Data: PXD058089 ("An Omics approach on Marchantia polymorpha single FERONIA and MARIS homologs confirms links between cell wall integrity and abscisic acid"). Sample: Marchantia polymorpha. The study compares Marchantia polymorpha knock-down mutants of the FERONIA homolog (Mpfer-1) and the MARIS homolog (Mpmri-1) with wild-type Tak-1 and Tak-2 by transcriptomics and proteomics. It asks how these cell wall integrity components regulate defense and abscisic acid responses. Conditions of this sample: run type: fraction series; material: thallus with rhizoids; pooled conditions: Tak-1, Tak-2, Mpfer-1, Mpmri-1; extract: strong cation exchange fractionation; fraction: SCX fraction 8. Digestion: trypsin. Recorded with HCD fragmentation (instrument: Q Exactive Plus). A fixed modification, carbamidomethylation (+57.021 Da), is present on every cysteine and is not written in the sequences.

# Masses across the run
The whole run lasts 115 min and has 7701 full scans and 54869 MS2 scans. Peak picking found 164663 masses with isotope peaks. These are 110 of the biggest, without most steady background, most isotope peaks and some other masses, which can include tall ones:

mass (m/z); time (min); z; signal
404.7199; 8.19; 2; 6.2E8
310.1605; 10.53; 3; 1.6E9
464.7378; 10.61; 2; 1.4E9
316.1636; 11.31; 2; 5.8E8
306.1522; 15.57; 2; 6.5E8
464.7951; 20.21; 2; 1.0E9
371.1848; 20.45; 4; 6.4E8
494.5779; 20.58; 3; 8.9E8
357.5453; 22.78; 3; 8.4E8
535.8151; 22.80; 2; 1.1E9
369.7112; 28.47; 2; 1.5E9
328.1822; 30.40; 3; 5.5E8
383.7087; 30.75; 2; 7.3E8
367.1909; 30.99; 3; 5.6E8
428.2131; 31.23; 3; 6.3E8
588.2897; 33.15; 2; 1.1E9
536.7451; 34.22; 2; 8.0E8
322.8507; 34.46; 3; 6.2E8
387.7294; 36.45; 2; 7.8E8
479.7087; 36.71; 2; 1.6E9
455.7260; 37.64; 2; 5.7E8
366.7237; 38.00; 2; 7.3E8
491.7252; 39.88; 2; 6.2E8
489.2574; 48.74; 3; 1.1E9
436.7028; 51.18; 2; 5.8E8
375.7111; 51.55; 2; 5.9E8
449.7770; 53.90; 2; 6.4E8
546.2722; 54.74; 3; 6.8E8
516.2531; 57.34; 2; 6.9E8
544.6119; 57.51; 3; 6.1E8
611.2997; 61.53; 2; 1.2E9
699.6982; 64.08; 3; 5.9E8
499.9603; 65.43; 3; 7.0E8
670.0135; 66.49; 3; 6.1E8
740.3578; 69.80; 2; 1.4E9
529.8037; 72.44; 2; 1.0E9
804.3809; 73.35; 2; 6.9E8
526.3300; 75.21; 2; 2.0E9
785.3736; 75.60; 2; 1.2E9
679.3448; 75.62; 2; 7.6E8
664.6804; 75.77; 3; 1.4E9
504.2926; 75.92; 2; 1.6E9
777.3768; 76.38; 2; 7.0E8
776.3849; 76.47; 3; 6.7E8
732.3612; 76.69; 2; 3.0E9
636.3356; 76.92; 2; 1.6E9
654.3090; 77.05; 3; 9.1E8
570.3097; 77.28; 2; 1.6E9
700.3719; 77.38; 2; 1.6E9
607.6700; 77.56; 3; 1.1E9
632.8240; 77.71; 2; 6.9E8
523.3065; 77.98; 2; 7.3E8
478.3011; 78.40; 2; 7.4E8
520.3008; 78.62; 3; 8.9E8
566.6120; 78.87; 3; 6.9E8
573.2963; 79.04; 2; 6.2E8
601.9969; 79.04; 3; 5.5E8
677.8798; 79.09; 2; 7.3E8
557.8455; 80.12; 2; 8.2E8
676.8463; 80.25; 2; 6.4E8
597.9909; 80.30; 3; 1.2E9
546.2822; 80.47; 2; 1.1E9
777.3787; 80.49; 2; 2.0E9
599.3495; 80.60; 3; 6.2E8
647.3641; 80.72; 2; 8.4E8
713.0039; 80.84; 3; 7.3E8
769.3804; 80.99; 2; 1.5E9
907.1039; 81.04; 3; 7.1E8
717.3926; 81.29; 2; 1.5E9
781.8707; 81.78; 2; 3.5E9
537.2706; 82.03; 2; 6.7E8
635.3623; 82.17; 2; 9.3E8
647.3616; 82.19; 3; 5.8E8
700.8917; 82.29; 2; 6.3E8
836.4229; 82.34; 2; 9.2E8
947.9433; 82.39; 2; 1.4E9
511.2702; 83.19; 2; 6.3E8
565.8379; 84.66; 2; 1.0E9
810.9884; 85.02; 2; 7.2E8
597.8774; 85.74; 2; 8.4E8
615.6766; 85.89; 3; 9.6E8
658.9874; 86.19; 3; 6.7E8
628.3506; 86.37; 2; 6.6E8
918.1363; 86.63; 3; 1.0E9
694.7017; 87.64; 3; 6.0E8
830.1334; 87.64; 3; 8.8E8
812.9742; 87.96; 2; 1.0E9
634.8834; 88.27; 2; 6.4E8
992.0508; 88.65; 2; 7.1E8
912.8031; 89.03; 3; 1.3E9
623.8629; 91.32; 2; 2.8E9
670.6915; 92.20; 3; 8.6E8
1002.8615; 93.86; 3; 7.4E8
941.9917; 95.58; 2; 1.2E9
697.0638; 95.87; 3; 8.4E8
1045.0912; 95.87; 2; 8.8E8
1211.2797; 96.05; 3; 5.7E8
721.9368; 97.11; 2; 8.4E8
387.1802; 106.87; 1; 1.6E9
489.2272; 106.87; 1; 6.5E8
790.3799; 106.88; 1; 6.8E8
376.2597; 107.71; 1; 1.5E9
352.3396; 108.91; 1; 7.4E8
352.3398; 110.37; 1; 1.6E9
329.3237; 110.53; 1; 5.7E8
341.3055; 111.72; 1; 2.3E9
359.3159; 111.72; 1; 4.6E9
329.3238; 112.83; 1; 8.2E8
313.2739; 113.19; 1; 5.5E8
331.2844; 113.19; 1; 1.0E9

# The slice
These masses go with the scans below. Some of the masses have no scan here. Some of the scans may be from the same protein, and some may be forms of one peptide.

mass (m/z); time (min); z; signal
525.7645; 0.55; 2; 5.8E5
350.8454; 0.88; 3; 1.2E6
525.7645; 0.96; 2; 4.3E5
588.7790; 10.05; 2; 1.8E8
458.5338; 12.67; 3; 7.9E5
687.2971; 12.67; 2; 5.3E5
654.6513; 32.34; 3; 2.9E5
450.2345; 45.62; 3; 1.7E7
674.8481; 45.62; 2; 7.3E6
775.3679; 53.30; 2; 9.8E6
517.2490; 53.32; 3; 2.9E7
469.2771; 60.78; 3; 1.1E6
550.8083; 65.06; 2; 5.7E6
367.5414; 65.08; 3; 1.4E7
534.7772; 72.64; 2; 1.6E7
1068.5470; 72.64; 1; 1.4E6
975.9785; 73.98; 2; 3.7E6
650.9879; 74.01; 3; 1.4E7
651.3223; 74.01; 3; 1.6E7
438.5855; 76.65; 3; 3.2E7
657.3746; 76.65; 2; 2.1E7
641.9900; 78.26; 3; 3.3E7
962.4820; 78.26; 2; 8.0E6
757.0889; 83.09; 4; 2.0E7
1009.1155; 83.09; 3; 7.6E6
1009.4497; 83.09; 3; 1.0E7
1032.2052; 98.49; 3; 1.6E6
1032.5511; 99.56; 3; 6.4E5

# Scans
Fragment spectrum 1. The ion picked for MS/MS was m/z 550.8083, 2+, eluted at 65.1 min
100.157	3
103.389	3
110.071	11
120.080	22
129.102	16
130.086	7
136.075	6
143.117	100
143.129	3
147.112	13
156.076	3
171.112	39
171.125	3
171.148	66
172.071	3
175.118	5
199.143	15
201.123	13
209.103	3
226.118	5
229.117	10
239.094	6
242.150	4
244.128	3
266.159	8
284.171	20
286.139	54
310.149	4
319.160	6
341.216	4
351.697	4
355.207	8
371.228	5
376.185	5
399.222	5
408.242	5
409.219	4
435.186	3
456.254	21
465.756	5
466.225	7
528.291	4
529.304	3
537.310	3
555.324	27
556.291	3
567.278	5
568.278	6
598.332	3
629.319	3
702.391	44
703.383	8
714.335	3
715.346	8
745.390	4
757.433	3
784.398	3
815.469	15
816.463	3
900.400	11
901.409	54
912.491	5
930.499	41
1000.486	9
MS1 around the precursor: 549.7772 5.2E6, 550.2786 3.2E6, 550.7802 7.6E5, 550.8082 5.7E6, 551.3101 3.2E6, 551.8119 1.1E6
Matches:
1. GIDLFVTAHK, 99%
From: BTB domain-containing protein (Mp_1g17760, A0AAF6ARB1)
Assigned peaks: 143.117 = a2+, 286.139 = b3+, 702.391 = y6+, 930.499 = y8+, 171.112 = b2+, 555.324 = y5+, 120.080 = imm F, 456.254 = y4+, 284.171 = y2+, 129.102 = y1-H2O+, 815.469 = y7+, 201.123 = int VT, 147.112 = y1+, 110.071 = imm H, 229.117 = int ID, 266.159 = y2-H2O+, 355.207 = y3+, 130.086 = y1-NH3+, 408.242 = y7++, 371.228 = a4+, 912.491 = y8-H2O+, 399.222 = b4+, 465.756 = y8++, 376.185 = int DLF, 310.149 = int TAH, 351.697 = y6++, 409.219 = int VTAH, 209.103 = int AH, 537.310 = y5-H2O+
Likely interfering peptide: VVGEFTFGDK/2 at m/z 549.78, with 199.143 = b2+, 319.160 = y3+, 466.225 = y4+, 567.278 = y5+, 900.400 = y8+

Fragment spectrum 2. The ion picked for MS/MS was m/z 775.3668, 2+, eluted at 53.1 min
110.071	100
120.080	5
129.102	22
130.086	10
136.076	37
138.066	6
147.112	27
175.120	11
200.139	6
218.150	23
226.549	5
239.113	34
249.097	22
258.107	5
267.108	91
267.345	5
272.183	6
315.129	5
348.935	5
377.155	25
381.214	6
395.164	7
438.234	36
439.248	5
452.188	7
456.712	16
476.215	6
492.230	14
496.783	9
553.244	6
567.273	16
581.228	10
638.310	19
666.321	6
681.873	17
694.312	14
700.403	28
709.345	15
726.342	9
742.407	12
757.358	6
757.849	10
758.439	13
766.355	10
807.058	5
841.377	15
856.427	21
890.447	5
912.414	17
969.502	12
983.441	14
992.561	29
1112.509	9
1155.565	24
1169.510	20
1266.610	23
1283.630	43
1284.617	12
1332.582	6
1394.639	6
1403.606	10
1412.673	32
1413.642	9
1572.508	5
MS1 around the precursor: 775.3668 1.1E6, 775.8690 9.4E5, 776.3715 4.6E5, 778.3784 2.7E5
Matches:
1. HEQGEIFAAEGYAK, 99%
From: Acetolactate synthase (Mp_7g01940, A0AAF6BV84)
Assigned peaks: 110.071 = imm H, 267.108 = b2+, 1283.630 = y12+, 136.076 = imm Y, 438.234 = y4+, 239.113 = a2+, 1412.673 = y13+, 147.112 = y1+, 377.155 = b3-H2O+, 1155.565 = y11+, 1266.610 = y12-NH3+, 218.150 = y2+, 249.097 = b2-H2O+, 129.102 = y1-H2O+, 856.427 = y8+, 1169.510 = b11+, 638.310 = y6+, 912.414 = b8+, 567.273 = y5+, 456.712 = b8++, 709.345 = y7+, 841.377 = b7+, 492.230 = b9++, 983.441 = b9+, 694.312 = b6+, 969.502 = y9+, 581.228 = b5+, 1403.606 = b13+, 766.355 = p-H2O++, 130.086 = y1-NH3+, 1112.509 = b10+, 395.164 = b3+, 452.188 = b4+, 1332.582 = b12+, 200.139 = y2-H2O+, 1394.639 = y13-H2O+, 381.214 = y3+, 666.321 = a6+, 120.080 = imm F, 315.129 = int EQG, 258.107 = int EQ

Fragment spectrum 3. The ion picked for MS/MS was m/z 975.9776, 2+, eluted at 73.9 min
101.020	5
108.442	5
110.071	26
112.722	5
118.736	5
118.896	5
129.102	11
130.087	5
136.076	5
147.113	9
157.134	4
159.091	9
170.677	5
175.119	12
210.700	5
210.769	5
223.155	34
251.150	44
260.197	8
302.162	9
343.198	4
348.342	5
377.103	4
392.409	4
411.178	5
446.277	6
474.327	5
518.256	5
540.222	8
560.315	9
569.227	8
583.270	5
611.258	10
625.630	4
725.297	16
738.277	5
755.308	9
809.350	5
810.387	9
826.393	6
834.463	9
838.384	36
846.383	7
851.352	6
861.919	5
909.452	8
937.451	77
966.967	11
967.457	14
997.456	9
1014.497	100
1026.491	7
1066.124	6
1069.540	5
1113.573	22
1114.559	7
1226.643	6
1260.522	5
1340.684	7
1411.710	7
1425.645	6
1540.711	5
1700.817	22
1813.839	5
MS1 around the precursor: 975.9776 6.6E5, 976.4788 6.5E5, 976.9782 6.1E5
Matches:
1. HLCEANIVPNQDNWIK, 99%
From: BTB domain-containing protein (Mp_1g17760, A0AAF6ARB1)
Assigned peaks: 1014.497 = y8+, 937.451 = b8+, 251.150 = b2+, 838.384 = b7+, 223.155 = a2+, 110.071 = imm H, 1113.573 = y9+, 1700.817 = y14+, 725.297 = b6+, 967.457 = p-NH3++, 129.102 = y1-H2O+, 966.967 = p-H2O++, 611.258 = b5+, 810.387 = a7+, 997.456 = y8-NH3+, 560.315 = y4+, 147.113 = y1+, 159.091 = imm W, 755.308 = int PNQDNW, 569.227 = int PNQDN, 909.452 = a8+, 260.197 = y2+, 540.222 = b4+, 1340.684 = y11+, 846.383 = b14++, 1411.710 = y12+, 446.277 = y3+, 1226.643 = y10+, 411.178 = b3+, 130.087 = y1-NH3+

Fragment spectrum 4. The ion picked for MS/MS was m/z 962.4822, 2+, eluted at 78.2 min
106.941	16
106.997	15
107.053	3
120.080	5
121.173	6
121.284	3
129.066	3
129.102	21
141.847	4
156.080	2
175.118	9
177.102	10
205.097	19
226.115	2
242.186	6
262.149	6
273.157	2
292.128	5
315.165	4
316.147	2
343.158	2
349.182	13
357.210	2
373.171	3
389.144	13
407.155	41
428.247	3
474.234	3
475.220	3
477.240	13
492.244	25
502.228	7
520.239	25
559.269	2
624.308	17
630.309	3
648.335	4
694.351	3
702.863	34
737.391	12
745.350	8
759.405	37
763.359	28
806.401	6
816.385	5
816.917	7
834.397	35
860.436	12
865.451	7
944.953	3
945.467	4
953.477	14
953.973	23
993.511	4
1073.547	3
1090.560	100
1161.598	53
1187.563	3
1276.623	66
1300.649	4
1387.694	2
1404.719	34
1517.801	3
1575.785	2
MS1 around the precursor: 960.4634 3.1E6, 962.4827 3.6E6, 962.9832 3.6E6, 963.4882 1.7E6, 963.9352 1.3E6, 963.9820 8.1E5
Matches:
1. GFSDIKDAPQQLFQSSR, 99%
From: BTB domain-containing protein (Mp_1g17760, A0AAF6ARB1)
Assigned peaks: 1090.560 = y9+, 1276.623 = y11+, 1161.598 = y10+, 407.155 = b4+, 759.405 = y13++, 834.397 = b8+, 702.863 = y12++, 1404.719 = y12+, 763.359 = b7+, 520.239 = b5+, 492.244 = a5+, 953.973 = p-NH3++, 205.097 = b2+, 624.308 = y5+, 953.477 = p-H2O++, 389.144 = b4-H2O+, 349.182 = y3+, 477.240 = y4+, 860.436 = y15++, 737.391 = y6+, 177.102 = a2+, 175.118 = y1+, 745.350 = b7-H2O+, 865.451 = y7+, 502.228 = b5-H2O+, 816.917 = y14++, 262.149 = y2+, 242.186 = int IK, 806.401 = a8+, 120.080 = imm F, 292.128 = b3+, 816.385 = b8-H2O+, 993.511 = y8+, 315.165 = int KDA, 1300.649 = b12+, 648.335 = b6+, 630.309 = y11-NH3++, 694.351 = y12-NH3++, 1187.563 = b11+, 1517.801 = y13+, 428.247 = int IKDA, 316.147 = int SDI, 1387.694 = y12-NH3+, 1575.785 = b14+, 357.210 = int DIK

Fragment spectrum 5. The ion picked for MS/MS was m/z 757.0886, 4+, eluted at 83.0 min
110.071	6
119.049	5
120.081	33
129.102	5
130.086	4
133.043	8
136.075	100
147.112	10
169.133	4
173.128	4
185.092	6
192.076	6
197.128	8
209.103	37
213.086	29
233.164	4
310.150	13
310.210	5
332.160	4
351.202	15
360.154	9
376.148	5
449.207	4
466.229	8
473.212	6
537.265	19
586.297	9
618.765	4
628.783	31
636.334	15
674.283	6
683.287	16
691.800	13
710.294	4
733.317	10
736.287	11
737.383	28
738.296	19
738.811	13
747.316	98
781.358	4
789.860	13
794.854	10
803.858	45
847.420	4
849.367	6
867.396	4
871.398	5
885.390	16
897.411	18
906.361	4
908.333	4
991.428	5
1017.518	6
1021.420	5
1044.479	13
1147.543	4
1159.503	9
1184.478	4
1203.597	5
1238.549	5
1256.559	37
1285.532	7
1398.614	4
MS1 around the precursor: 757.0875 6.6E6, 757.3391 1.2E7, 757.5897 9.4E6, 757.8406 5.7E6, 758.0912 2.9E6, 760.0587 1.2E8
Matches:
1. AHTYLGDPDHEEQIYPDFCTVADGFK, 99%
From: Acetolactate synthase (Mp_7g01940, A0AAF6BV84)
Assigned peaks: 136.075 = imm Y, 747.316 = b13++, 803.858 = b14++, 209.103 = b2+, 1256.559 = y11+, 120.081 = imm F, 628.783 = y11++, 213.086 = int DP, 737.383 = y7+, 537.265 = y5+, 897.411 = y8+, 683.287 = b12++, 885.390 = b15++, 351.202 = y3+, 636.334 = y6+, 1044.479 = y9+, 310.150 = b3+, 736.287 = int PDHEEQ, 794.854 = b14-H2O++, 147.112 = y1+, 586.297 = b5+, 1159.503 = y10+, 360.154 = int PDF, 133.043 = imm C(cam), 466.229 = y4+, 185.092 = int DP-CO, 110.071 = imm H, 674.283 = b12-H2O++, 473.212 = b4+, 129.102 = y1-H2O+, 376.148 = int YPD, 991.428 = b17++, 1238.549 = y11-H2O+, 130.086 = y1-NH3+, 618.765 = b11++, 449.207 = y8++

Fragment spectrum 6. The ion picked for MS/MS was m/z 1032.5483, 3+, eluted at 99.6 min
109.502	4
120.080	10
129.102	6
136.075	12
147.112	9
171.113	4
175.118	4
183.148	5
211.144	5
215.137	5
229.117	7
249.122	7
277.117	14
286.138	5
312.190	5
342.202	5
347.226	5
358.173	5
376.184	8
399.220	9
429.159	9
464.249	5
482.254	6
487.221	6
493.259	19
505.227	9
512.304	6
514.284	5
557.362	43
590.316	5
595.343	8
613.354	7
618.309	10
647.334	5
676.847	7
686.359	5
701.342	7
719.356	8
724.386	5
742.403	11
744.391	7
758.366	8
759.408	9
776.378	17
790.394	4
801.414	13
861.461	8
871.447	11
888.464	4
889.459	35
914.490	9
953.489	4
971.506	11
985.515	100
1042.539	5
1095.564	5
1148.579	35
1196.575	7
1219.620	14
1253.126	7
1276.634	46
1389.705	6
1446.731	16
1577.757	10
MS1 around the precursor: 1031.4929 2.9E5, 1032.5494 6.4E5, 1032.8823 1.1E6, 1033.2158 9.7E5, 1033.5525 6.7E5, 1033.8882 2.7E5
Matches:
1. EFVELTGIPITSTLM(+15.99)GLGAYPESDPLSLK isolated at M+1, 80%
2. EFVELTGIP(+15.99)ITSTLMGLGAYPESDPLSLK isolated at M+1, 10%
Positional isomers that this scan does not fully resolve.
From: Acetolactate synthase (Mp_7g01940, A0AAF6BV84)
Assigned peaks (first sequence): 985.515 = y9+, 1276.634 = y12+, 557.362 = y5+, 889.459 = b8+, 1148.579 = y10+, 493.259 = y9++, 776.378 = b7+, 1446.731 = y14+, 1219.620 = y11+, 277.117 = b2+, 136.075 = imm Y, 871.447 = b8-H2O+, 618.309 = b5+, 120.080 = imm F, 429.159 = int PESD, 147.112 = y1+, 399.220 = int PITS, 505.227 = b4+, 861.461 = a8+, 719.356 = b6+, 758.366 = b7-H2O+, 376.184 = b3+, 701.342 = b6-H2O+, 613.354 = int PITSTL, 229.117 = int VE, 249.122 = a2+, 129.102 = y1-H2O+, 1389.705 = y13+, 183.148 = int IP-CO, 590.316 = a5+, 312.190 = int PIT, 358.173 = b3-H2O+, 347.226 = y3+, 686.359 = y13-H2O++, 342.202 = int VEL, 211.144 = int IP, 215.137 = int LT, 171.113 = int GI, 888.464 = y8+

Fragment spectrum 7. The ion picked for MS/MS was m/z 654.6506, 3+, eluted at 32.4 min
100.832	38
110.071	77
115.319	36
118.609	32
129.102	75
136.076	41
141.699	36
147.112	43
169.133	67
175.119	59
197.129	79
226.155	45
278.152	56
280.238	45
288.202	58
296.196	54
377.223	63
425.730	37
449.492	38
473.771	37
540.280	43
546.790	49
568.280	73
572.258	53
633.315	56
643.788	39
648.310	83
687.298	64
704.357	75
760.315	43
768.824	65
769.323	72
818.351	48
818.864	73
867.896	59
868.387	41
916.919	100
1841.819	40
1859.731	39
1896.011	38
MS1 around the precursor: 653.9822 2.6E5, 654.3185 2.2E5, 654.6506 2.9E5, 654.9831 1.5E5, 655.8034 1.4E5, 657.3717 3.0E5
Matches:
1. KPVVYSGGGCNHASEELR isolated at M+2, 99%
From: Acetolactate synthase (Mp_7g01940, A0AAF6BV84)
Assigned peaks: 648.310 = p-NH3+++, 110.071 = imm H, 704.357 = y6+, 769.323 = y14++ isotope, 768.824 = y14++, 687.298 = y13++, 175.119 = y1+, 867.896 = y16++, 288.202 = y2+, 633.315 = y5+, 296.196 = int PVV, 818.351 = y15++, 226.155 = b2+, 760.315 = y14-NH3++, 136.076 = imm Y, 643.788 = y12++

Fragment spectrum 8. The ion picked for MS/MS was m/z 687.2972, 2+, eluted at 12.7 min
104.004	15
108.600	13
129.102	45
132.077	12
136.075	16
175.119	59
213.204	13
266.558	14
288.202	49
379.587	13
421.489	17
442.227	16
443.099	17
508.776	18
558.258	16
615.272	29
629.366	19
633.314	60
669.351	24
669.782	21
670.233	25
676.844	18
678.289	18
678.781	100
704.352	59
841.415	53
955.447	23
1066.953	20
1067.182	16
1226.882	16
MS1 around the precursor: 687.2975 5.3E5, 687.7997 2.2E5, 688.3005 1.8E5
Matches:
1. SGGGCNHASEELR, 99%
From: Acetolactate synthase (Mp_7g01940, A0AAF6BV84)
Assigned peaks: 678.781 = p-NH3++, 633.314 = y5+, 704.352 = y6+, 175.119 = y1+, 841.415 = y7+, 288.202 = y2+, 615.272 = y11++, 670.233 = b7+, 955.447 = y8+, 678.289 = p-H2O++, 558.258 = y9++

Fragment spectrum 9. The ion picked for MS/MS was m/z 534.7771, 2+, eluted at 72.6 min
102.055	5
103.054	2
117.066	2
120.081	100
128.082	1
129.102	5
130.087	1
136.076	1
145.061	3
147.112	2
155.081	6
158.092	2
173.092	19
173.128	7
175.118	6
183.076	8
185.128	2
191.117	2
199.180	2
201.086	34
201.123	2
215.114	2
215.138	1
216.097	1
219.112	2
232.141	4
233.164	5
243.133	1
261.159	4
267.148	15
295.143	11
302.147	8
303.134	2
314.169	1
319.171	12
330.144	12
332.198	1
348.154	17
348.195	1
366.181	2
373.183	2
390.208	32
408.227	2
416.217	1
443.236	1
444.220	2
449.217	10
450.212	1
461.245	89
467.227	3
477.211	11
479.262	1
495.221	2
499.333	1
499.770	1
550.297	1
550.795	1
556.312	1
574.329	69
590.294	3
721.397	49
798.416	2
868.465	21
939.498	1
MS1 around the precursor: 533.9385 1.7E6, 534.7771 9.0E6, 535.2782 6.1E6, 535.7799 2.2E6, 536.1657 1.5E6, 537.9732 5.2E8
Matches:
1. EAFFLAASGR, 99%
From: Acetolactate synthase (Mp_7g01940, A0AAF6BV84)
Assigned peaks: 120.081 = imm F, 461.245 = y5+, 574.329 = y6+, 721.397 = y7+, 201.086 = b2+, 390.208 = y4+, 868.465 = y8+, 173.092 = a2+, 348.154 = b3+, 267.148 = int FF-CO, 319.171 = y3+, 330.144 = b3-H2O+, 295.143 = int FF, 477.211 = b4-H2O+, 183.076 = b2-H2O+, 302.147 = y3-NH3+, 175.118 = y1+, 233.164 = int FL-CO, 102.055 = a1+, 232.141 = y2+, 261.159 = int FL, 145.061 = int SG, 590.294 = b5-H2O+, 467.227 = a4+, 219.112 = int AF, 366.181 = int AFF, 117.066 = int SG-CO, 158.092 = y1-NH3+, 495.221 = b4+, 408.227 = int FFL, 215.114 = y2-NH3+, 444.220 = y5-NH3+, 373.183 = y4-NH3+, 185.128 = int LA, 191.117 = int AF-CO, 443.236 = y5-H2O+, 479.262 = int AFFL, 216.097 = int ASG, 939.498 = y9+, 332.198 = int FLA

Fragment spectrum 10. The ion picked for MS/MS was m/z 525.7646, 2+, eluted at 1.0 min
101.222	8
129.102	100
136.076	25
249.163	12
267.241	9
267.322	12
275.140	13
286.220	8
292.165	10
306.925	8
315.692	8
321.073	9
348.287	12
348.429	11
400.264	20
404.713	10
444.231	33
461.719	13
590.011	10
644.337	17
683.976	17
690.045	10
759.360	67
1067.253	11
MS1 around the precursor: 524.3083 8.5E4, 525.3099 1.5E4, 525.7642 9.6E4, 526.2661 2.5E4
Matches:
1. YKDDEPRK, 99%
From: Acetolactate synthase (Mp_7g01940, A0AAF6BV84)
Assigned peaks: 129.102 = y1-H2O+, 759.360 = y6+, 444.231 = y7++, 136.076 = imm Y, 400.264 = y3+, 644.337 = y5+, 275.140 = b2-NH3+, 292.165 = b2+

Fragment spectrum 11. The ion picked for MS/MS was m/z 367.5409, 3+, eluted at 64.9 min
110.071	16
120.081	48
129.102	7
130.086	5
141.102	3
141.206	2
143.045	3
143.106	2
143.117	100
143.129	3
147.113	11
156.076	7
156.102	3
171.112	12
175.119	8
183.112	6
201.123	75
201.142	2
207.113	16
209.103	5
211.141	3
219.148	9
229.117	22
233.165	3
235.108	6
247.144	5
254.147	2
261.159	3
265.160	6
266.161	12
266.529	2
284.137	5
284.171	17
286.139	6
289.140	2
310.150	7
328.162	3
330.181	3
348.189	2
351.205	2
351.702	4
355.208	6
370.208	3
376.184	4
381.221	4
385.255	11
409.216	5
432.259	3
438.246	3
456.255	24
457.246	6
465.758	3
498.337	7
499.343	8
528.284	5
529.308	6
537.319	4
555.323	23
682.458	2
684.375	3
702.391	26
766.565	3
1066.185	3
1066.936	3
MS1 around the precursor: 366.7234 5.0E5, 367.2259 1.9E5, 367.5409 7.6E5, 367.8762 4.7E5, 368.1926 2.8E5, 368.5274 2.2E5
Same neutral mass as scan 1, at another charge and at about the same time. Shared peaks include that scan's y1+, y2+, y3+, y4+, y5+, y6+, y6++ and y8++.
Matches:
1. GIDLFVTAHK, 99%
From: BTB domain-containing protein (Mp_1g17760, A0AAF6ARB1)
Assigned peaks: 143.117 = a2+, 201.123 = int VT, 120.081 = imm F, 702.391 = y6+, 456.255 = y4+, 555.323 = y5+, 229.117 = int ID, 284.171 = y2+, 110.071 = imm H, 171.112 = b2+, 266.161 = y2-H2O+, 147.113 = y1+, 219.148 = int FV-CO, 129.102 = y1-H2O+, 310.150 = int TAH, 457.246 = y8-NH3++, 183.112 = int VT-H2O, 286.139 = b3+, 355.208 = y3+, 247.144 = int FV, 209.103 = int AH, 409.216 = int VTAH, 528.284 = b5-H2O+, 130.086 = y1-NH3+, 351.702 = y6++, 376.184 = int DLF, 330.181 = int FVT-H2O, 233.165 = int LF-CO, 684.375 = y6-H2O+, 261.159 = int LF, 465.758 = y8++, 438.246 = y4-H2O+, 348.189 = int FVT

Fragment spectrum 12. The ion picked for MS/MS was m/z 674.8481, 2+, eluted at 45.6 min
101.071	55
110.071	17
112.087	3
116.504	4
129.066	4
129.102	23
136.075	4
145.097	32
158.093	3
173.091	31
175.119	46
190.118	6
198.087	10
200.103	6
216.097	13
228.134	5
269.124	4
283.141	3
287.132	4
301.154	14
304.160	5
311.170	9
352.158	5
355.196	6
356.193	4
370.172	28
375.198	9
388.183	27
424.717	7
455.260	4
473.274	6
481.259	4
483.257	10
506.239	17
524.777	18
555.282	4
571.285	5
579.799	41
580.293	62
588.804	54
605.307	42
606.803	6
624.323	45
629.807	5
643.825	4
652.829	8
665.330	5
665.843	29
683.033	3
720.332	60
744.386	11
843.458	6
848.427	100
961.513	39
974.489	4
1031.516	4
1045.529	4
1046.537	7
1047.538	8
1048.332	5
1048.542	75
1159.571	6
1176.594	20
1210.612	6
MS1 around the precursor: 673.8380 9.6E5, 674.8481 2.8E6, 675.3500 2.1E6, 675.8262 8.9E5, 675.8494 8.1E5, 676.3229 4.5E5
Matches:
1. TAQSIKDVMAER, 99%
From: BTB domain-containing protein (Mp_1g17760, A0AAF6ARB1)
Assigned peaks: 848.427 = y7+, 1048.542 = y9+, 580.293 = y10-NH3++, 720.332 = y6+, 101.071 = imm Q, 588.804 = y10++, 175.119 = y1+, 624.323 = y11++, 605.307 = y5+, 579.799 = y10-H2O++, 961.513 = y8+, 145.097 = a2+, 173.091 = b2+, 665.843 = p-H2O++, 370.172 = b4-H2O+, 388.183 = b4+, 1176.594 = y10+, 524.777 = y9++, 506.239 = y4+, 301.154 = b3+, 216.097 = int QS, 744.386 = b7+, 483.257 = b5-H2O+, 198.087 = int QS-H2O, 375.198 = y3+, 424.717 = y7++, 843.458 = b8+, 200.103 = int AQ, 1159.571 = y10-NH3+, 304.160 = y2+, 352.158 = y6-NH3++, 974.489 = b9+, 287.132 = y2-NH3+, 1031.516 = y9-NH3+, 1045.529 = b10+, 481.259 = y8++, 112.087 = imm R-NH3, 283.141 = b3-H2O+, 158.093 = y1-NH3+

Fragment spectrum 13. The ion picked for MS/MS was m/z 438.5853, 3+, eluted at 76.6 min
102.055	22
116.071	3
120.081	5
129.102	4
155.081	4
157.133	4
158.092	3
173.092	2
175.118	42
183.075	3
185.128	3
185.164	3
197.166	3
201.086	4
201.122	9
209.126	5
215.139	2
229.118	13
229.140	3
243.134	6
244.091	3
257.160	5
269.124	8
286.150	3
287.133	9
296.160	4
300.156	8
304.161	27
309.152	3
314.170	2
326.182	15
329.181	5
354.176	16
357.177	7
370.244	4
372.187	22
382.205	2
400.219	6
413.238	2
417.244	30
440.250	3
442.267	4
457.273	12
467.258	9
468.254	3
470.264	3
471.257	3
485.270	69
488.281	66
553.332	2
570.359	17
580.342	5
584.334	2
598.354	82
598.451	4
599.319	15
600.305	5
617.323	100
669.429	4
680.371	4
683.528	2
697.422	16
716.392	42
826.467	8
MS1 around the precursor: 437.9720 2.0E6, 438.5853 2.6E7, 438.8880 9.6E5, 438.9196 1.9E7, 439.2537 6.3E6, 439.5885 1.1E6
Matches:
1. KGADILVEALER, 99%
From: Acetolactate synthase (Mp_7g01940, A0AAF6BV84)
Assigned peaks: 617.323 = y5+, 598.354 = b6+, 485.270 = b5+, 488.281 = y4+, 175.118 = y1+, 716.392 = y6+, 417.244 = y3+, 304.161 = y2+, 372.187 = b4+, 102.055 = imm E, 570.359 = a6+, 697.422 = b7+, 354.176 = b4-H2O+, 599.319 = y5-H2O+, 229.118 = int DI, 457.273 = a5+, 467.258 = b5-H2O+, 287.133 = y2-NH3+, 201.122 = int DI-CO, 826.467 = b8+, 300.156 = int ADI, 357.177 = int GADI, 243.134 = int LE, 400.219 = y3-NH3+, 120.081 = b3-H2O++, 257.160 = b3+, 209.126 = y3++, 580.342 = b6-H2O+, 669.429 = a7+, 157.133 = int AL-CO, 201.086 = int EA, 296.160 = int EAL-H2O, 185.128 = int AL, 286.150 = y2-H2O+, 183.075 = int EA-H2O, 244.091 = int GAD, 440.250 = b9-H2O++, 158.092 = y1-NH3+, 471.257 = y4-NH3+, 314.170 = int EAL, 413.238 = int ADIL, 215.139 = int LE-CO, 173.092 = int EA-CO

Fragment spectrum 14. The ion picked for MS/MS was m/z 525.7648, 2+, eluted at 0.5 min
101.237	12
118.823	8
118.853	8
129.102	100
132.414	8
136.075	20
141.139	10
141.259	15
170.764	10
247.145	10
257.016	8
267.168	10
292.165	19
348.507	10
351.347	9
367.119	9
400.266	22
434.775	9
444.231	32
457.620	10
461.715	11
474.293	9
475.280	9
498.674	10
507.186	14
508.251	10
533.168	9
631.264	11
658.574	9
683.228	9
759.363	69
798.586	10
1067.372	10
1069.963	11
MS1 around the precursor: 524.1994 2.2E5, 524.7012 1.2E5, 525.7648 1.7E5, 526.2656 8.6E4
The same precursor as scan 10. Recurring here: that scan's b2+, y3+, y6+ and y7++.
Matches:
1. YKDDEPRK, 90%
From: Acetolactate synthase (Mp_7g01940, A0AAF6BV84)
Assigned peaks: 129.102 = y1-H2O+, 759.363 = y6+, 444.231 = y7++, 400.266 = y3+, 136.075 = imm Y, 292.165 = b2+

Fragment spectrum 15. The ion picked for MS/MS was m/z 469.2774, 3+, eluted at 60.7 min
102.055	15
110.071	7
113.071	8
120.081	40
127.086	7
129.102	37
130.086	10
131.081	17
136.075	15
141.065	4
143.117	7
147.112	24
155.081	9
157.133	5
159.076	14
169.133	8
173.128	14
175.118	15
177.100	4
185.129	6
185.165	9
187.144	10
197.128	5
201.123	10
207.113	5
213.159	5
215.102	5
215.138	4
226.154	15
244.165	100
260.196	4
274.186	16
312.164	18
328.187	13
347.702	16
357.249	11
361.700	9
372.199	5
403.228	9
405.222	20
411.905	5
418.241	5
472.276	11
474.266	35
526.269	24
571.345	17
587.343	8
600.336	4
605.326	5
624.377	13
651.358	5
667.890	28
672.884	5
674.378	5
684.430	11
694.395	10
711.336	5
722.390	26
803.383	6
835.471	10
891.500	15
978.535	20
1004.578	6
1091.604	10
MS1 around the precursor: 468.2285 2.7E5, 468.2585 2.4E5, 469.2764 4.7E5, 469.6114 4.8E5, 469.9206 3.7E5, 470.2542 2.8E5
Matches:
1. ASGRPGPVLVDIPK, 99%
From: Acetolactate synthase (Mp_7g01940, A0AAF6BV84)
Assigned peaks: 244.165 = y2+, 129.102 = y1-H2O+, 667.890 = y13++, 722.390 = b8+, 526.269 = b6+, 147.112 = y1+, 312.164 = b7++, 131.081 = a2+, 571.345 = y5+, 226.154 = y2-H2O+, 159.076 = b2+, 624.377 = y12++, 328.187 = int LVD, 472.276 = y4+, 357.249 = y3+, 684.430 = y6+, 694.395 = a8+, 130.086 = y1-NH3+, 835.471 = b9+, 361.700 = b8++, 155.081 = int PG, 185.165 = int VL-CO, 169.133 = int PV-CO, 587.343 = y11-NH3++, 127.086 = int PG-CO, 372.199 = b4+, 213.159 = int VL, 215.102 = int VD, 418.241 = b9++, 197.128 = int PV, 141.065 = b2-H2O+

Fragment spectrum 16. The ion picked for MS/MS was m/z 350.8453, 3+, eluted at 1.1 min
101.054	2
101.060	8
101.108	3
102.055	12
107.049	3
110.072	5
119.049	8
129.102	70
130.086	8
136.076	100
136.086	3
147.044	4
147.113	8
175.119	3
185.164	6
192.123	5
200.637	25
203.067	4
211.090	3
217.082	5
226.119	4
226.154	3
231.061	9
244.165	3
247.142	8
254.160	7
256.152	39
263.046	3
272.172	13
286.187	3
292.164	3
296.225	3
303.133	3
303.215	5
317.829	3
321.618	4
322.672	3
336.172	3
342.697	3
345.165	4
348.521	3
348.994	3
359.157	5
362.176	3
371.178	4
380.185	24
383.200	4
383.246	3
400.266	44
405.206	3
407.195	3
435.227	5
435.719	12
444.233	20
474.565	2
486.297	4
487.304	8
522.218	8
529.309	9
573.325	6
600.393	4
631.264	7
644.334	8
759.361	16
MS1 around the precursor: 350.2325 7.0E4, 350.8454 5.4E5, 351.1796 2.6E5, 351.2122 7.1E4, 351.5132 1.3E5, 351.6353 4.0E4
Same neutral mass as scan 10, in a different charge state and at about the same time. Shared peaks include scan 10's b2+, y3+, y5+, y6+ and y7++.
Matches:
1. YKDDEPRK, 99%
From: Acetolactate synthase (Mp_7g01940, A0AAF6BV84)
Assigned peaks: 136.076 = imm Y, 129.102 = y1-H2O+, 400.266 = y3+, 256.152 = y4-H2O++, 200.637 = y3++, 380.185 = y6++, 444.233 = y7++, 759.361 = y6+, 102.055 = imm E, 435.719 = y7-NH3++, 529.309 = y4+, 231.061 = int DD, 130.086 = y1-NH3+, 147.113 = y1+, 644.334 = y5+, 522.218 = b4+, 254.160 = int PR, 359.157 = int KDD, 303.215 = y2+, 435.227 = y7-H2O++, 192.123 = y3-NH3++, 203.067 = int DD-CO, 383.200 = int EPR, 371.178 = y6-H2O++, 345.165 = p-NH3+++, 407.195 = b3+, 101.108 = imm K, 286.187 = y2-NH3+, 292.164 = b2+, 322.672 = y5++

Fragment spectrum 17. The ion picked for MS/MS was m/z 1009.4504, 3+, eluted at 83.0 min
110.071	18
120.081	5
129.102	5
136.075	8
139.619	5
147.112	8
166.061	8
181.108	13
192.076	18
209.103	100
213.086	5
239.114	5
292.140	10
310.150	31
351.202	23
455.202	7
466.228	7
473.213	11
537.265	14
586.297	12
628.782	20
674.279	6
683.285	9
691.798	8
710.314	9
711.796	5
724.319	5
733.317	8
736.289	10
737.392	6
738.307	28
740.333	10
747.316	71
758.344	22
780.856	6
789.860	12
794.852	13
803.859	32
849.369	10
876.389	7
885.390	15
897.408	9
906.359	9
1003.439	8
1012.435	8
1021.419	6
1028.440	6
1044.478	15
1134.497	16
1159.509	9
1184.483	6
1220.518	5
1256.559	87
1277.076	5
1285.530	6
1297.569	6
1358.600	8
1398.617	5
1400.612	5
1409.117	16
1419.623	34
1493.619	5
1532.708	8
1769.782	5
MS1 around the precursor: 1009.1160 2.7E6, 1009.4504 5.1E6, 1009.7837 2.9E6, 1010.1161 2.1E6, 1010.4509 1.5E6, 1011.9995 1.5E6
Matches:
1. AHTYLGDPDHEEQIYPDFCTVADGFK isolated at M+1, 99%
From: Acetolactate synthase (Mp_7g01940, A0AAF6BV84)
Assigned peaks: 209.103 = b2+, 1256.559 = y11+, 747.316 = b13++, 1419.623 = y12+, 803.859 = b14++, 310.150 = b3+, 738.307 = b13-H2O++, 351.202 = y3+, 758.344 = b7+, 628.782 = y11++, 110.071 = imm H, 1134.497 = y19++, 1409.117 = y24++, 1044.478 = y9+, 885.390 = b15++, 537.265 = y5+, 181.108 = a2+, 794.852 = b14-H2O++, 586.297 = b5+, 473.213 = b4+, 740.333 = b7-H2O+, 736.289 = int PDHEEQ, 292.140 = b3-H2O+, 1159.509 = y10+, 683.285 = b12++, 897.408 = y8+, 710.314 = y12++, 136.075 = imm Y, 147.112 = y1+, 1358.600 = y23++, 1532.708 = y13+, 1003.439 = p-NH3+++, 455.202 = b4-H2O+, 466.228 = y4+, 876.389 = b15-H2O++, 674.279 = b12-H2O++, 1220.518 = y21++, 129.102 = y1-H2O+, 1769.782 = b15+, 1400.612 = y24-NH3++, 120.081 = imm F, 1493.619 = b13+, 213.086 = int DP, 239.114 = int HT

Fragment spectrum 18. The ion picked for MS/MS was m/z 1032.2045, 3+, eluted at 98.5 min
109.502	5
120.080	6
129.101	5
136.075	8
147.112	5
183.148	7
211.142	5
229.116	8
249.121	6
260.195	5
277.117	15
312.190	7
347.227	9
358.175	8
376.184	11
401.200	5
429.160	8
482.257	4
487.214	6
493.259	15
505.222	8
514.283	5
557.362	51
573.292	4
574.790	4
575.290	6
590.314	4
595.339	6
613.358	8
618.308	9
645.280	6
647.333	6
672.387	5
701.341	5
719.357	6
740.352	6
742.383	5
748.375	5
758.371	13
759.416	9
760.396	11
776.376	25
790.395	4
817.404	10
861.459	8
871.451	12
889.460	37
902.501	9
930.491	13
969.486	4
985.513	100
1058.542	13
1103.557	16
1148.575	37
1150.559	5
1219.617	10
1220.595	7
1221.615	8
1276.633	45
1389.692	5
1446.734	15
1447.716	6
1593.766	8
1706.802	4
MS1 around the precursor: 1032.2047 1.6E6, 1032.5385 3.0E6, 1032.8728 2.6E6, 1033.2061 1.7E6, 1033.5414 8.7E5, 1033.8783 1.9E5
Matches:
1. EFVELTGIPITSTLM(+15.99)GLGAYPESDPLSLK, 99%
From: Acetolactate synthase (Mp_7g01940, A0AAF6BV84)
Assigned peaks: 985.513 = y9+, 557.362 = y5+, 1276.633 = y12+, 889.460 = b8+, 1148.575 = y10+, 776.376 = b7+, 1103.557 = y21++, 277.117 = b2+, 1446.734 = y14+, 493.259 = y9++, 758.371 = b7-H2O+, 871.451 = b8-H2O+, 376.184 = b3+, 1219.617 = y11+, 347.227 = y3+, 759.416 = y7+, 618.308 = b5+, 861.459 = a8+, 505.222 = b4+, 136.075 = imm Y, 429.160 = int PESD, 229.116 = int VE, 358.175 = b3-H2O+, 1593.766 = y15+, 183.148 = int IP-CO, 312.190 = int PIT, 249.121 = a2+, 719.357 = b6+, 487.214 = b4-H2O+, 575.290 = y10++ isotope, 120.080 = imm F, 701.341 = b6-H2O+, 211.142 = int IP, 147.112 = y1+, 129.101 = y1-H2O+, 672.387 = y6+, 260.195 = y2+, 401.200 = int ELTG, 590.314 = a5+, 574.790 = y10++

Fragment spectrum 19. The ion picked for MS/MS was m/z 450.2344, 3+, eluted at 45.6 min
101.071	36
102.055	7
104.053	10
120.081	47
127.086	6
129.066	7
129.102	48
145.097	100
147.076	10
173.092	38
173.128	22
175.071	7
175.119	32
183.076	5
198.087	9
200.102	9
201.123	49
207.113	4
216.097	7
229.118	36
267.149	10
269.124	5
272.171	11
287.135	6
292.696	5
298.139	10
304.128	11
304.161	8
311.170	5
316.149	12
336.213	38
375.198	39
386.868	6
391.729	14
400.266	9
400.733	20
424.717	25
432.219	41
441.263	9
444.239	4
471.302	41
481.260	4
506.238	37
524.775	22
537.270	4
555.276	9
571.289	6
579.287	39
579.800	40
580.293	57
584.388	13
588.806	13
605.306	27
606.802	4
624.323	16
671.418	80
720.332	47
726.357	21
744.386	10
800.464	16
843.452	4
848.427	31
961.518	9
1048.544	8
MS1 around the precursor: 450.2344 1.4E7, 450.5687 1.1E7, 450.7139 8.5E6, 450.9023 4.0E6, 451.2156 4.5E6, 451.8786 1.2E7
The same neutral mass as scan 12, in a different charge state and at about the same time. The peaks in common include scan 12's y7+, y7++, y8+, y8++, y9+, y9++, y10++ and y11++.
Matches:
1. TAQSIKDVMAER, 99%
From: BTB domain-containing protein (Mp_1g17760, A0AAF6ARB1)
Assigned peaks: 145.097 = a2+, 580.293 = y10-NH3++, 201.123 = int SI, 720.332 = y6+, 579.800 = y10-H2O++, 375.198 = y3+, 173.092 = b2+, 506.238 = y4+, 101.071 = imm Q, 175.119 = y1+, 848.427 = y7+, 605.306 = y5+, 424.717 = y7++, 173.128 = int SI-CO, 524.775 = y9++, 624.323 = y11++, 588.806 = y10++, 744.386 = b7+, 104.053 = imm M, 200.102 = int AQ, 961.518 = y8+, 198.087 = int QS-H2O, 304.161 = y2+, 1048.544 = y9+, 216.097 = int QS, 102.055 = imm E, 287.135 = y2-NH3+, 481.260 = y8++, 843.452 = b8+

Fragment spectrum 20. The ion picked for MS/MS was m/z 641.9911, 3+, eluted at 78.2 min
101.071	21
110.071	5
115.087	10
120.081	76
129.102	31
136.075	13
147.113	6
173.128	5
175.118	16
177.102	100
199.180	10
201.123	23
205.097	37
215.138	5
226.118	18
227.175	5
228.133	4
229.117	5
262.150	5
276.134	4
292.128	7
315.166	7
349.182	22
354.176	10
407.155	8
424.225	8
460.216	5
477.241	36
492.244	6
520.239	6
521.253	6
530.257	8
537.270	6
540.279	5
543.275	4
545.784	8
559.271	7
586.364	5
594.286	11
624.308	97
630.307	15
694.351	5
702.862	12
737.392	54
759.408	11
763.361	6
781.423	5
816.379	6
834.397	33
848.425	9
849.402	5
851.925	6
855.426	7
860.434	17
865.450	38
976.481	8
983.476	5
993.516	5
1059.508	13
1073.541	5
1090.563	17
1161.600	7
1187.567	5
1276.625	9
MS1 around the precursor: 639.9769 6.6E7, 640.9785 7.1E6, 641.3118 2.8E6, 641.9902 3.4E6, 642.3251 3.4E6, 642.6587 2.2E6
The same neutral mass as scan 4, at another charge and at about the same time. Shared peaks include scan 4's y7+, y8+, y9+, y10+, y11+, y12++, y13++ and y15++.
Matches:
1. GFSDIKDAPQQLFQSSR, 99%
From: BTB domain-containing protein (Mp_1g17760, A0AAF6ARB1)
Assigned peaks: 177.102 = a2+, 624.308 = y5+, 120.081 = imm F, 737.392 = y6+, 865.450 = y7+, 205.097 = b2+, 477.241 = y4+, 834.397 = b8+, 201.123 = int DI-CO, 349.182 = y3+, 101.071 = imm Q, 226.118 = int PQ, 1090.563 = y9+, 860.434 = y15++, 175.118 = y1+, 630.307 = y11-NH3++, 1059.508 = b10+, 702.862 = y12++, 594.286 = b11++, 759.408 = y13++, 354.176 = int PQQ, 1276.625 = y11+, 848.425 = y7-NH3+, 976.481 = y8-NH3+, 530.257 = b10++, 407.155 = b4+, 424.225 = y7-H2O++, 545.784 = y9++, 292.128 = b3+, 1161.600 = y10+, 315.166 = int KDA, 816.379 = b8-H2O+, 492.244 = a5+, 521.253 = b10-H2O++, 537.270 = y9-NH3++, 520.239 = b5+, 851.925 = y15-NH3++, 763.361 = b7+, 1187.567 = b11+, 262.150 = y2+, 993.516 = y8+, 694.351 = y12-NH3++, 1073.541 = y9-NH3+, 460.216 = y4-NH3+, 229.117 = int DI, 276.134 = int FQ

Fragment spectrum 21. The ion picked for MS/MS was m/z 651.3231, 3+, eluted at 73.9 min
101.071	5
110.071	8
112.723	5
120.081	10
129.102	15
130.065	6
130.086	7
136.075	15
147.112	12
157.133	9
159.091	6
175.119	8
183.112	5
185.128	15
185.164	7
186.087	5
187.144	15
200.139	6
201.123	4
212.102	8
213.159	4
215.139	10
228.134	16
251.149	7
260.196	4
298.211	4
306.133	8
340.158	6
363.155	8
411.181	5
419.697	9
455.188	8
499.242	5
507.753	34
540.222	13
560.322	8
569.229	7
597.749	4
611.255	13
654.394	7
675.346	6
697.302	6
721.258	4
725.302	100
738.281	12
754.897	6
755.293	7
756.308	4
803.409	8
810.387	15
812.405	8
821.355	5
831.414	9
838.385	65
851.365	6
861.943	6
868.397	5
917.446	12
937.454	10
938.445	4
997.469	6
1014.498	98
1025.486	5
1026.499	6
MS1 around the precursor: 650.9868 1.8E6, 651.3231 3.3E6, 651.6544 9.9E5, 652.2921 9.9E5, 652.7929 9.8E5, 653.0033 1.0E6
Matches:
1. HLCEANIVPNQDNWIK isolated at M+1, 99%
From: BTB domain-containing protein (Mp_1g17760, A0AAF6ARB1)
Assigned peaks: 725.302 = b6+, 1014.498 = y8+, 838.385 = b7+, 507.753 = y8++, 228.134 = int NI, 810.387 = a7+, 129.102 = y1-H2O+, 611.255 = b5+, 540.222 = b4+, 147.112 = y1+, 917.446 = y7+, 937.454 = b8+, 419.697 = b7++, 363.155 = b6++, 560.322 = y4+, 803.409 = y6+, 212.102 = int PN, 110.071 = imm H, 455.188 = int PNQD, 306.133 = b5++, 251.149 = b2+, 130.086 = y1-NH3+, 185.164 = int IV-CO, 569.229 = int PNQDN, 200.139 = int NI-CO, 159.091 = imm W, 997.469 = y8-NH3+, 340.158 = int PNQ, 675.346 = y5+, 411.181 = b3+, 186.087 = int AN, 101.071 = imm Q, 499.242 = y8-NH3++, 821.355 = b7-NH3+, 260.196 = y2+, 213.159 = int IV

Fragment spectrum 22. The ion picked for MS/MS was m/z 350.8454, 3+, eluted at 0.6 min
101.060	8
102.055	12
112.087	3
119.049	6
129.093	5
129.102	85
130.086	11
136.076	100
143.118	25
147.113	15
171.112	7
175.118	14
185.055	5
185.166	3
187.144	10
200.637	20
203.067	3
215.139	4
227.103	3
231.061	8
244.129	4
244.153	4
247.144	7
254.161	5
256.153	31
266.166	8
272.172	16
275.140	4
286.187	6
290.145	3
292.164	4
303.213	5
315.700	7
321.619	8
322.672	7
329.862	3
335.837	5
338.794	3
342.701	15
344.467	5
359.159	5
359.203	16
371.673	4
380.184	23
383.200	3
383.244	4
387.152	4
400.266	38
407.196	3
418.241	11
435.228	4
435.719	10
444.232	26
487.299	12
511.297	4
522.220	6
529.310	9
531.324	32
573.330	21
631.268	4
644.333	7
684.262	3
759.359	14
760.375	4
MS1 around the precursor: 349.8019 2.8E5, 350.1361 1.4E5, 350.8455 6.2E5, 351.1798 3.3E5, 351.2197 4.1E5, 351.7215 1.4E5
Same neutral mass as scan 10, in a different charge state and at about the same time. Recurring here: that scan's b2+, y3+, y5+, y6+ and y7++.
Matches:
1. YKDDEPRK, 99%
From: Acetolactate synthase (Mp_7g01940, A0AAF6BV84)
Assigned peaks: 136.076 = imm Y, 129.102 = y1-H2O+, 400.266 = y3+, 256.153 = y4-H2O++, 444.232 = y7++, 380.184 = y6++, 200.637 = y3++, 147.113 = y1+, 759.359 = y6+, 102.055 = imm E, 130.086 = y1-NH3+, 435.719 = y7-NH3++, 529.310 = y4+, 231.061 = int DD, 322.672 = y5++, 644.333 = y5+, 522.220 = b4+, 286.187 = y2-NH3+, 254.161 = int PR, 303.213 = y2+, 292.164 = b2+, 371.673 = y6-NH3++, 244.129 = int KD, 511.297 = y4-H2O+, 275.140 = b2-NH3+, 435.228 = y7-H2O++, 383.244 = y3-NH3+, 407.196 = b3+, 203.067 = int DD-CO, 112.087 = imm R-NH3, 227.103 = int EP, 383.200 = int EPR

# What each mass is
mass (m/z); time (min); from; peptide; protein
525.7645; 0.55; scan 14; YKDDEPRK; Acetolactate synthase (A0AAF6BV84)
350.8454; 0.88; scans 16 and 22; YKDDEPRK; Acetolactate synthase (A0AAF6BV84)
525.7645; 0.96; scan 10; YKDDEPRK; Acetolactate synthase (A0AAF6BV84)
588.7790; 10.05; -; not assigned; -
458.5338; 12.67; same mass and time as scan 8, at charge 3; SGGGCNHASEELR; Acetolactate synthase (A0AAF6BV84)
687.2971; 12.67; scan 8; SGGGCNHASEELR; Acetolactate synthase (A0AAF6BV84)
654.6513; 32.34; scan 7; KPVVYSGGGCNHASEELR isolated at M+2; Acetolactate synthase (A0AAF6BV84)
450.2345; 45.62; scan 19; TAQSIKDVMAER; BTB domain-containing protein (A0AAF6ARB1)
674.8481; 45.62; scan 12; TAQSIKDVMAER; BTB domain-containing protein (A0AAF6ARB1)
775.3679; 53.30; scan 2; HEQGEIFAAEGYAK; Acetolactate synthase (A0AAF6BV84)
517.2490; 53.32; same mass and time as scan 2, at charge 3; HEQGEIFAAEGYAK; Acetolactate synthase (A0AAF6BV84)
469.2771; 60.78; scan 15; ASGRPGPVLVDIPK; Acetolactate synthase (A0AAF6BV84)
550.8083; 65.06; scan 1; GIDLFVTAHK; BTB domain-containing protein (A0AAF6ARB1)
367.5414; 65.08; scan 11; GIDLFVTAHK; BTB domain-containing protein (A0AAF6ARB1)
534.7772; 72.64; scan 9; EAFFLAASGR; Acetolactate synthase (A0AAF6BV84)
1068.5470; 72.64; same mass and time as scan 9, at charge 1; EAFFLAASGR; Acetolactate synthase (A0AAF6BV84)
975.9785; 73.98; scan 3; HLCEANIVPNQDNWIK; BTB domain-containing protein (A0AAF6ARB1)
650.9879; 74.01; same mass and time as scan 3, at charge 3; HLCEANIVPNQDNWIK; BTB domain-containing protein (A0AAF6ARB1)
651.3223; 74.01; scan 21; HLCEANIVPNQDNWIK isolated at M+1; BTB domain-containing protein (A0AAF6ARB1)
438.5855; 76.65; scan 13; KGADILVEALER; Acetolactate synthase (A0AAF6BV84)
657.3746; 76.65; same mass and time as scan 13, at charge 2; KGADILVEALER; Acetolactate synthase (A0AAF6BV84)
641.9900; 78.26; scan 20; GFSDIKDAPQQLFQSSR; BTB domain-containing protein (A0AAF6ARB1)
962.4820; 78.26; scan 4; GFSDIKDAPQQLFQSSR; BTB domain-containing protein (A0AAF6ARB1)
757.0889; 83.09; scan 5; AHTYLGDPDHEEQIYPDFCTVADGFK; Acetolactate synthase (A0AAF6BV84)
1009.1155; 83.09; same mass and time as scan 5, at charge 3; AHTYLGDPDHEEQIYPDFCTVADGFK; Acetolactate synthase (A0AAF6BV84)
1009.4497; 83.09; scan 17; AHTYLGDPDHEEQIYPDFCTVADGFK isolated at M+1; Acetolactate synthase (A0AAF6BV84)
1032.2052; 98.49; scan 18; EFVELTGIPITSTLM(+15.99)GLGAYPESDPLSLK; Acetolactate synthase (A0AAF6BV84)
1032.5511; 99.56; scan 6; EFVELTGIPITSTLM(+15.99)GLGAYPESDPLSLK isolated at M+1 (site uncertain); Acetolactate synthase (A0AAF6BV84)

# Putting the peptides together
- Scans 1, 3, 4, 11, 12, 19, 20 and 21: 4 peptides of BTB domain-containing protein (Mp_1g17760, A0AAF6ARB1). These scans cover residues 265-274, 282-297, 314-325 and 335-351 of its 355 residues.
- Scans 2, 5, 6, 7, 8, 9, 10, 13, 14, 15, 16, 17, 18 and 22: 9 peptides of Acetolactate synthase (Mp_7g01940, A0AAF6BV84). These scans cover residues 101-119, 153-166, 247-266, 311-357 and 592-617 of its 678 residues.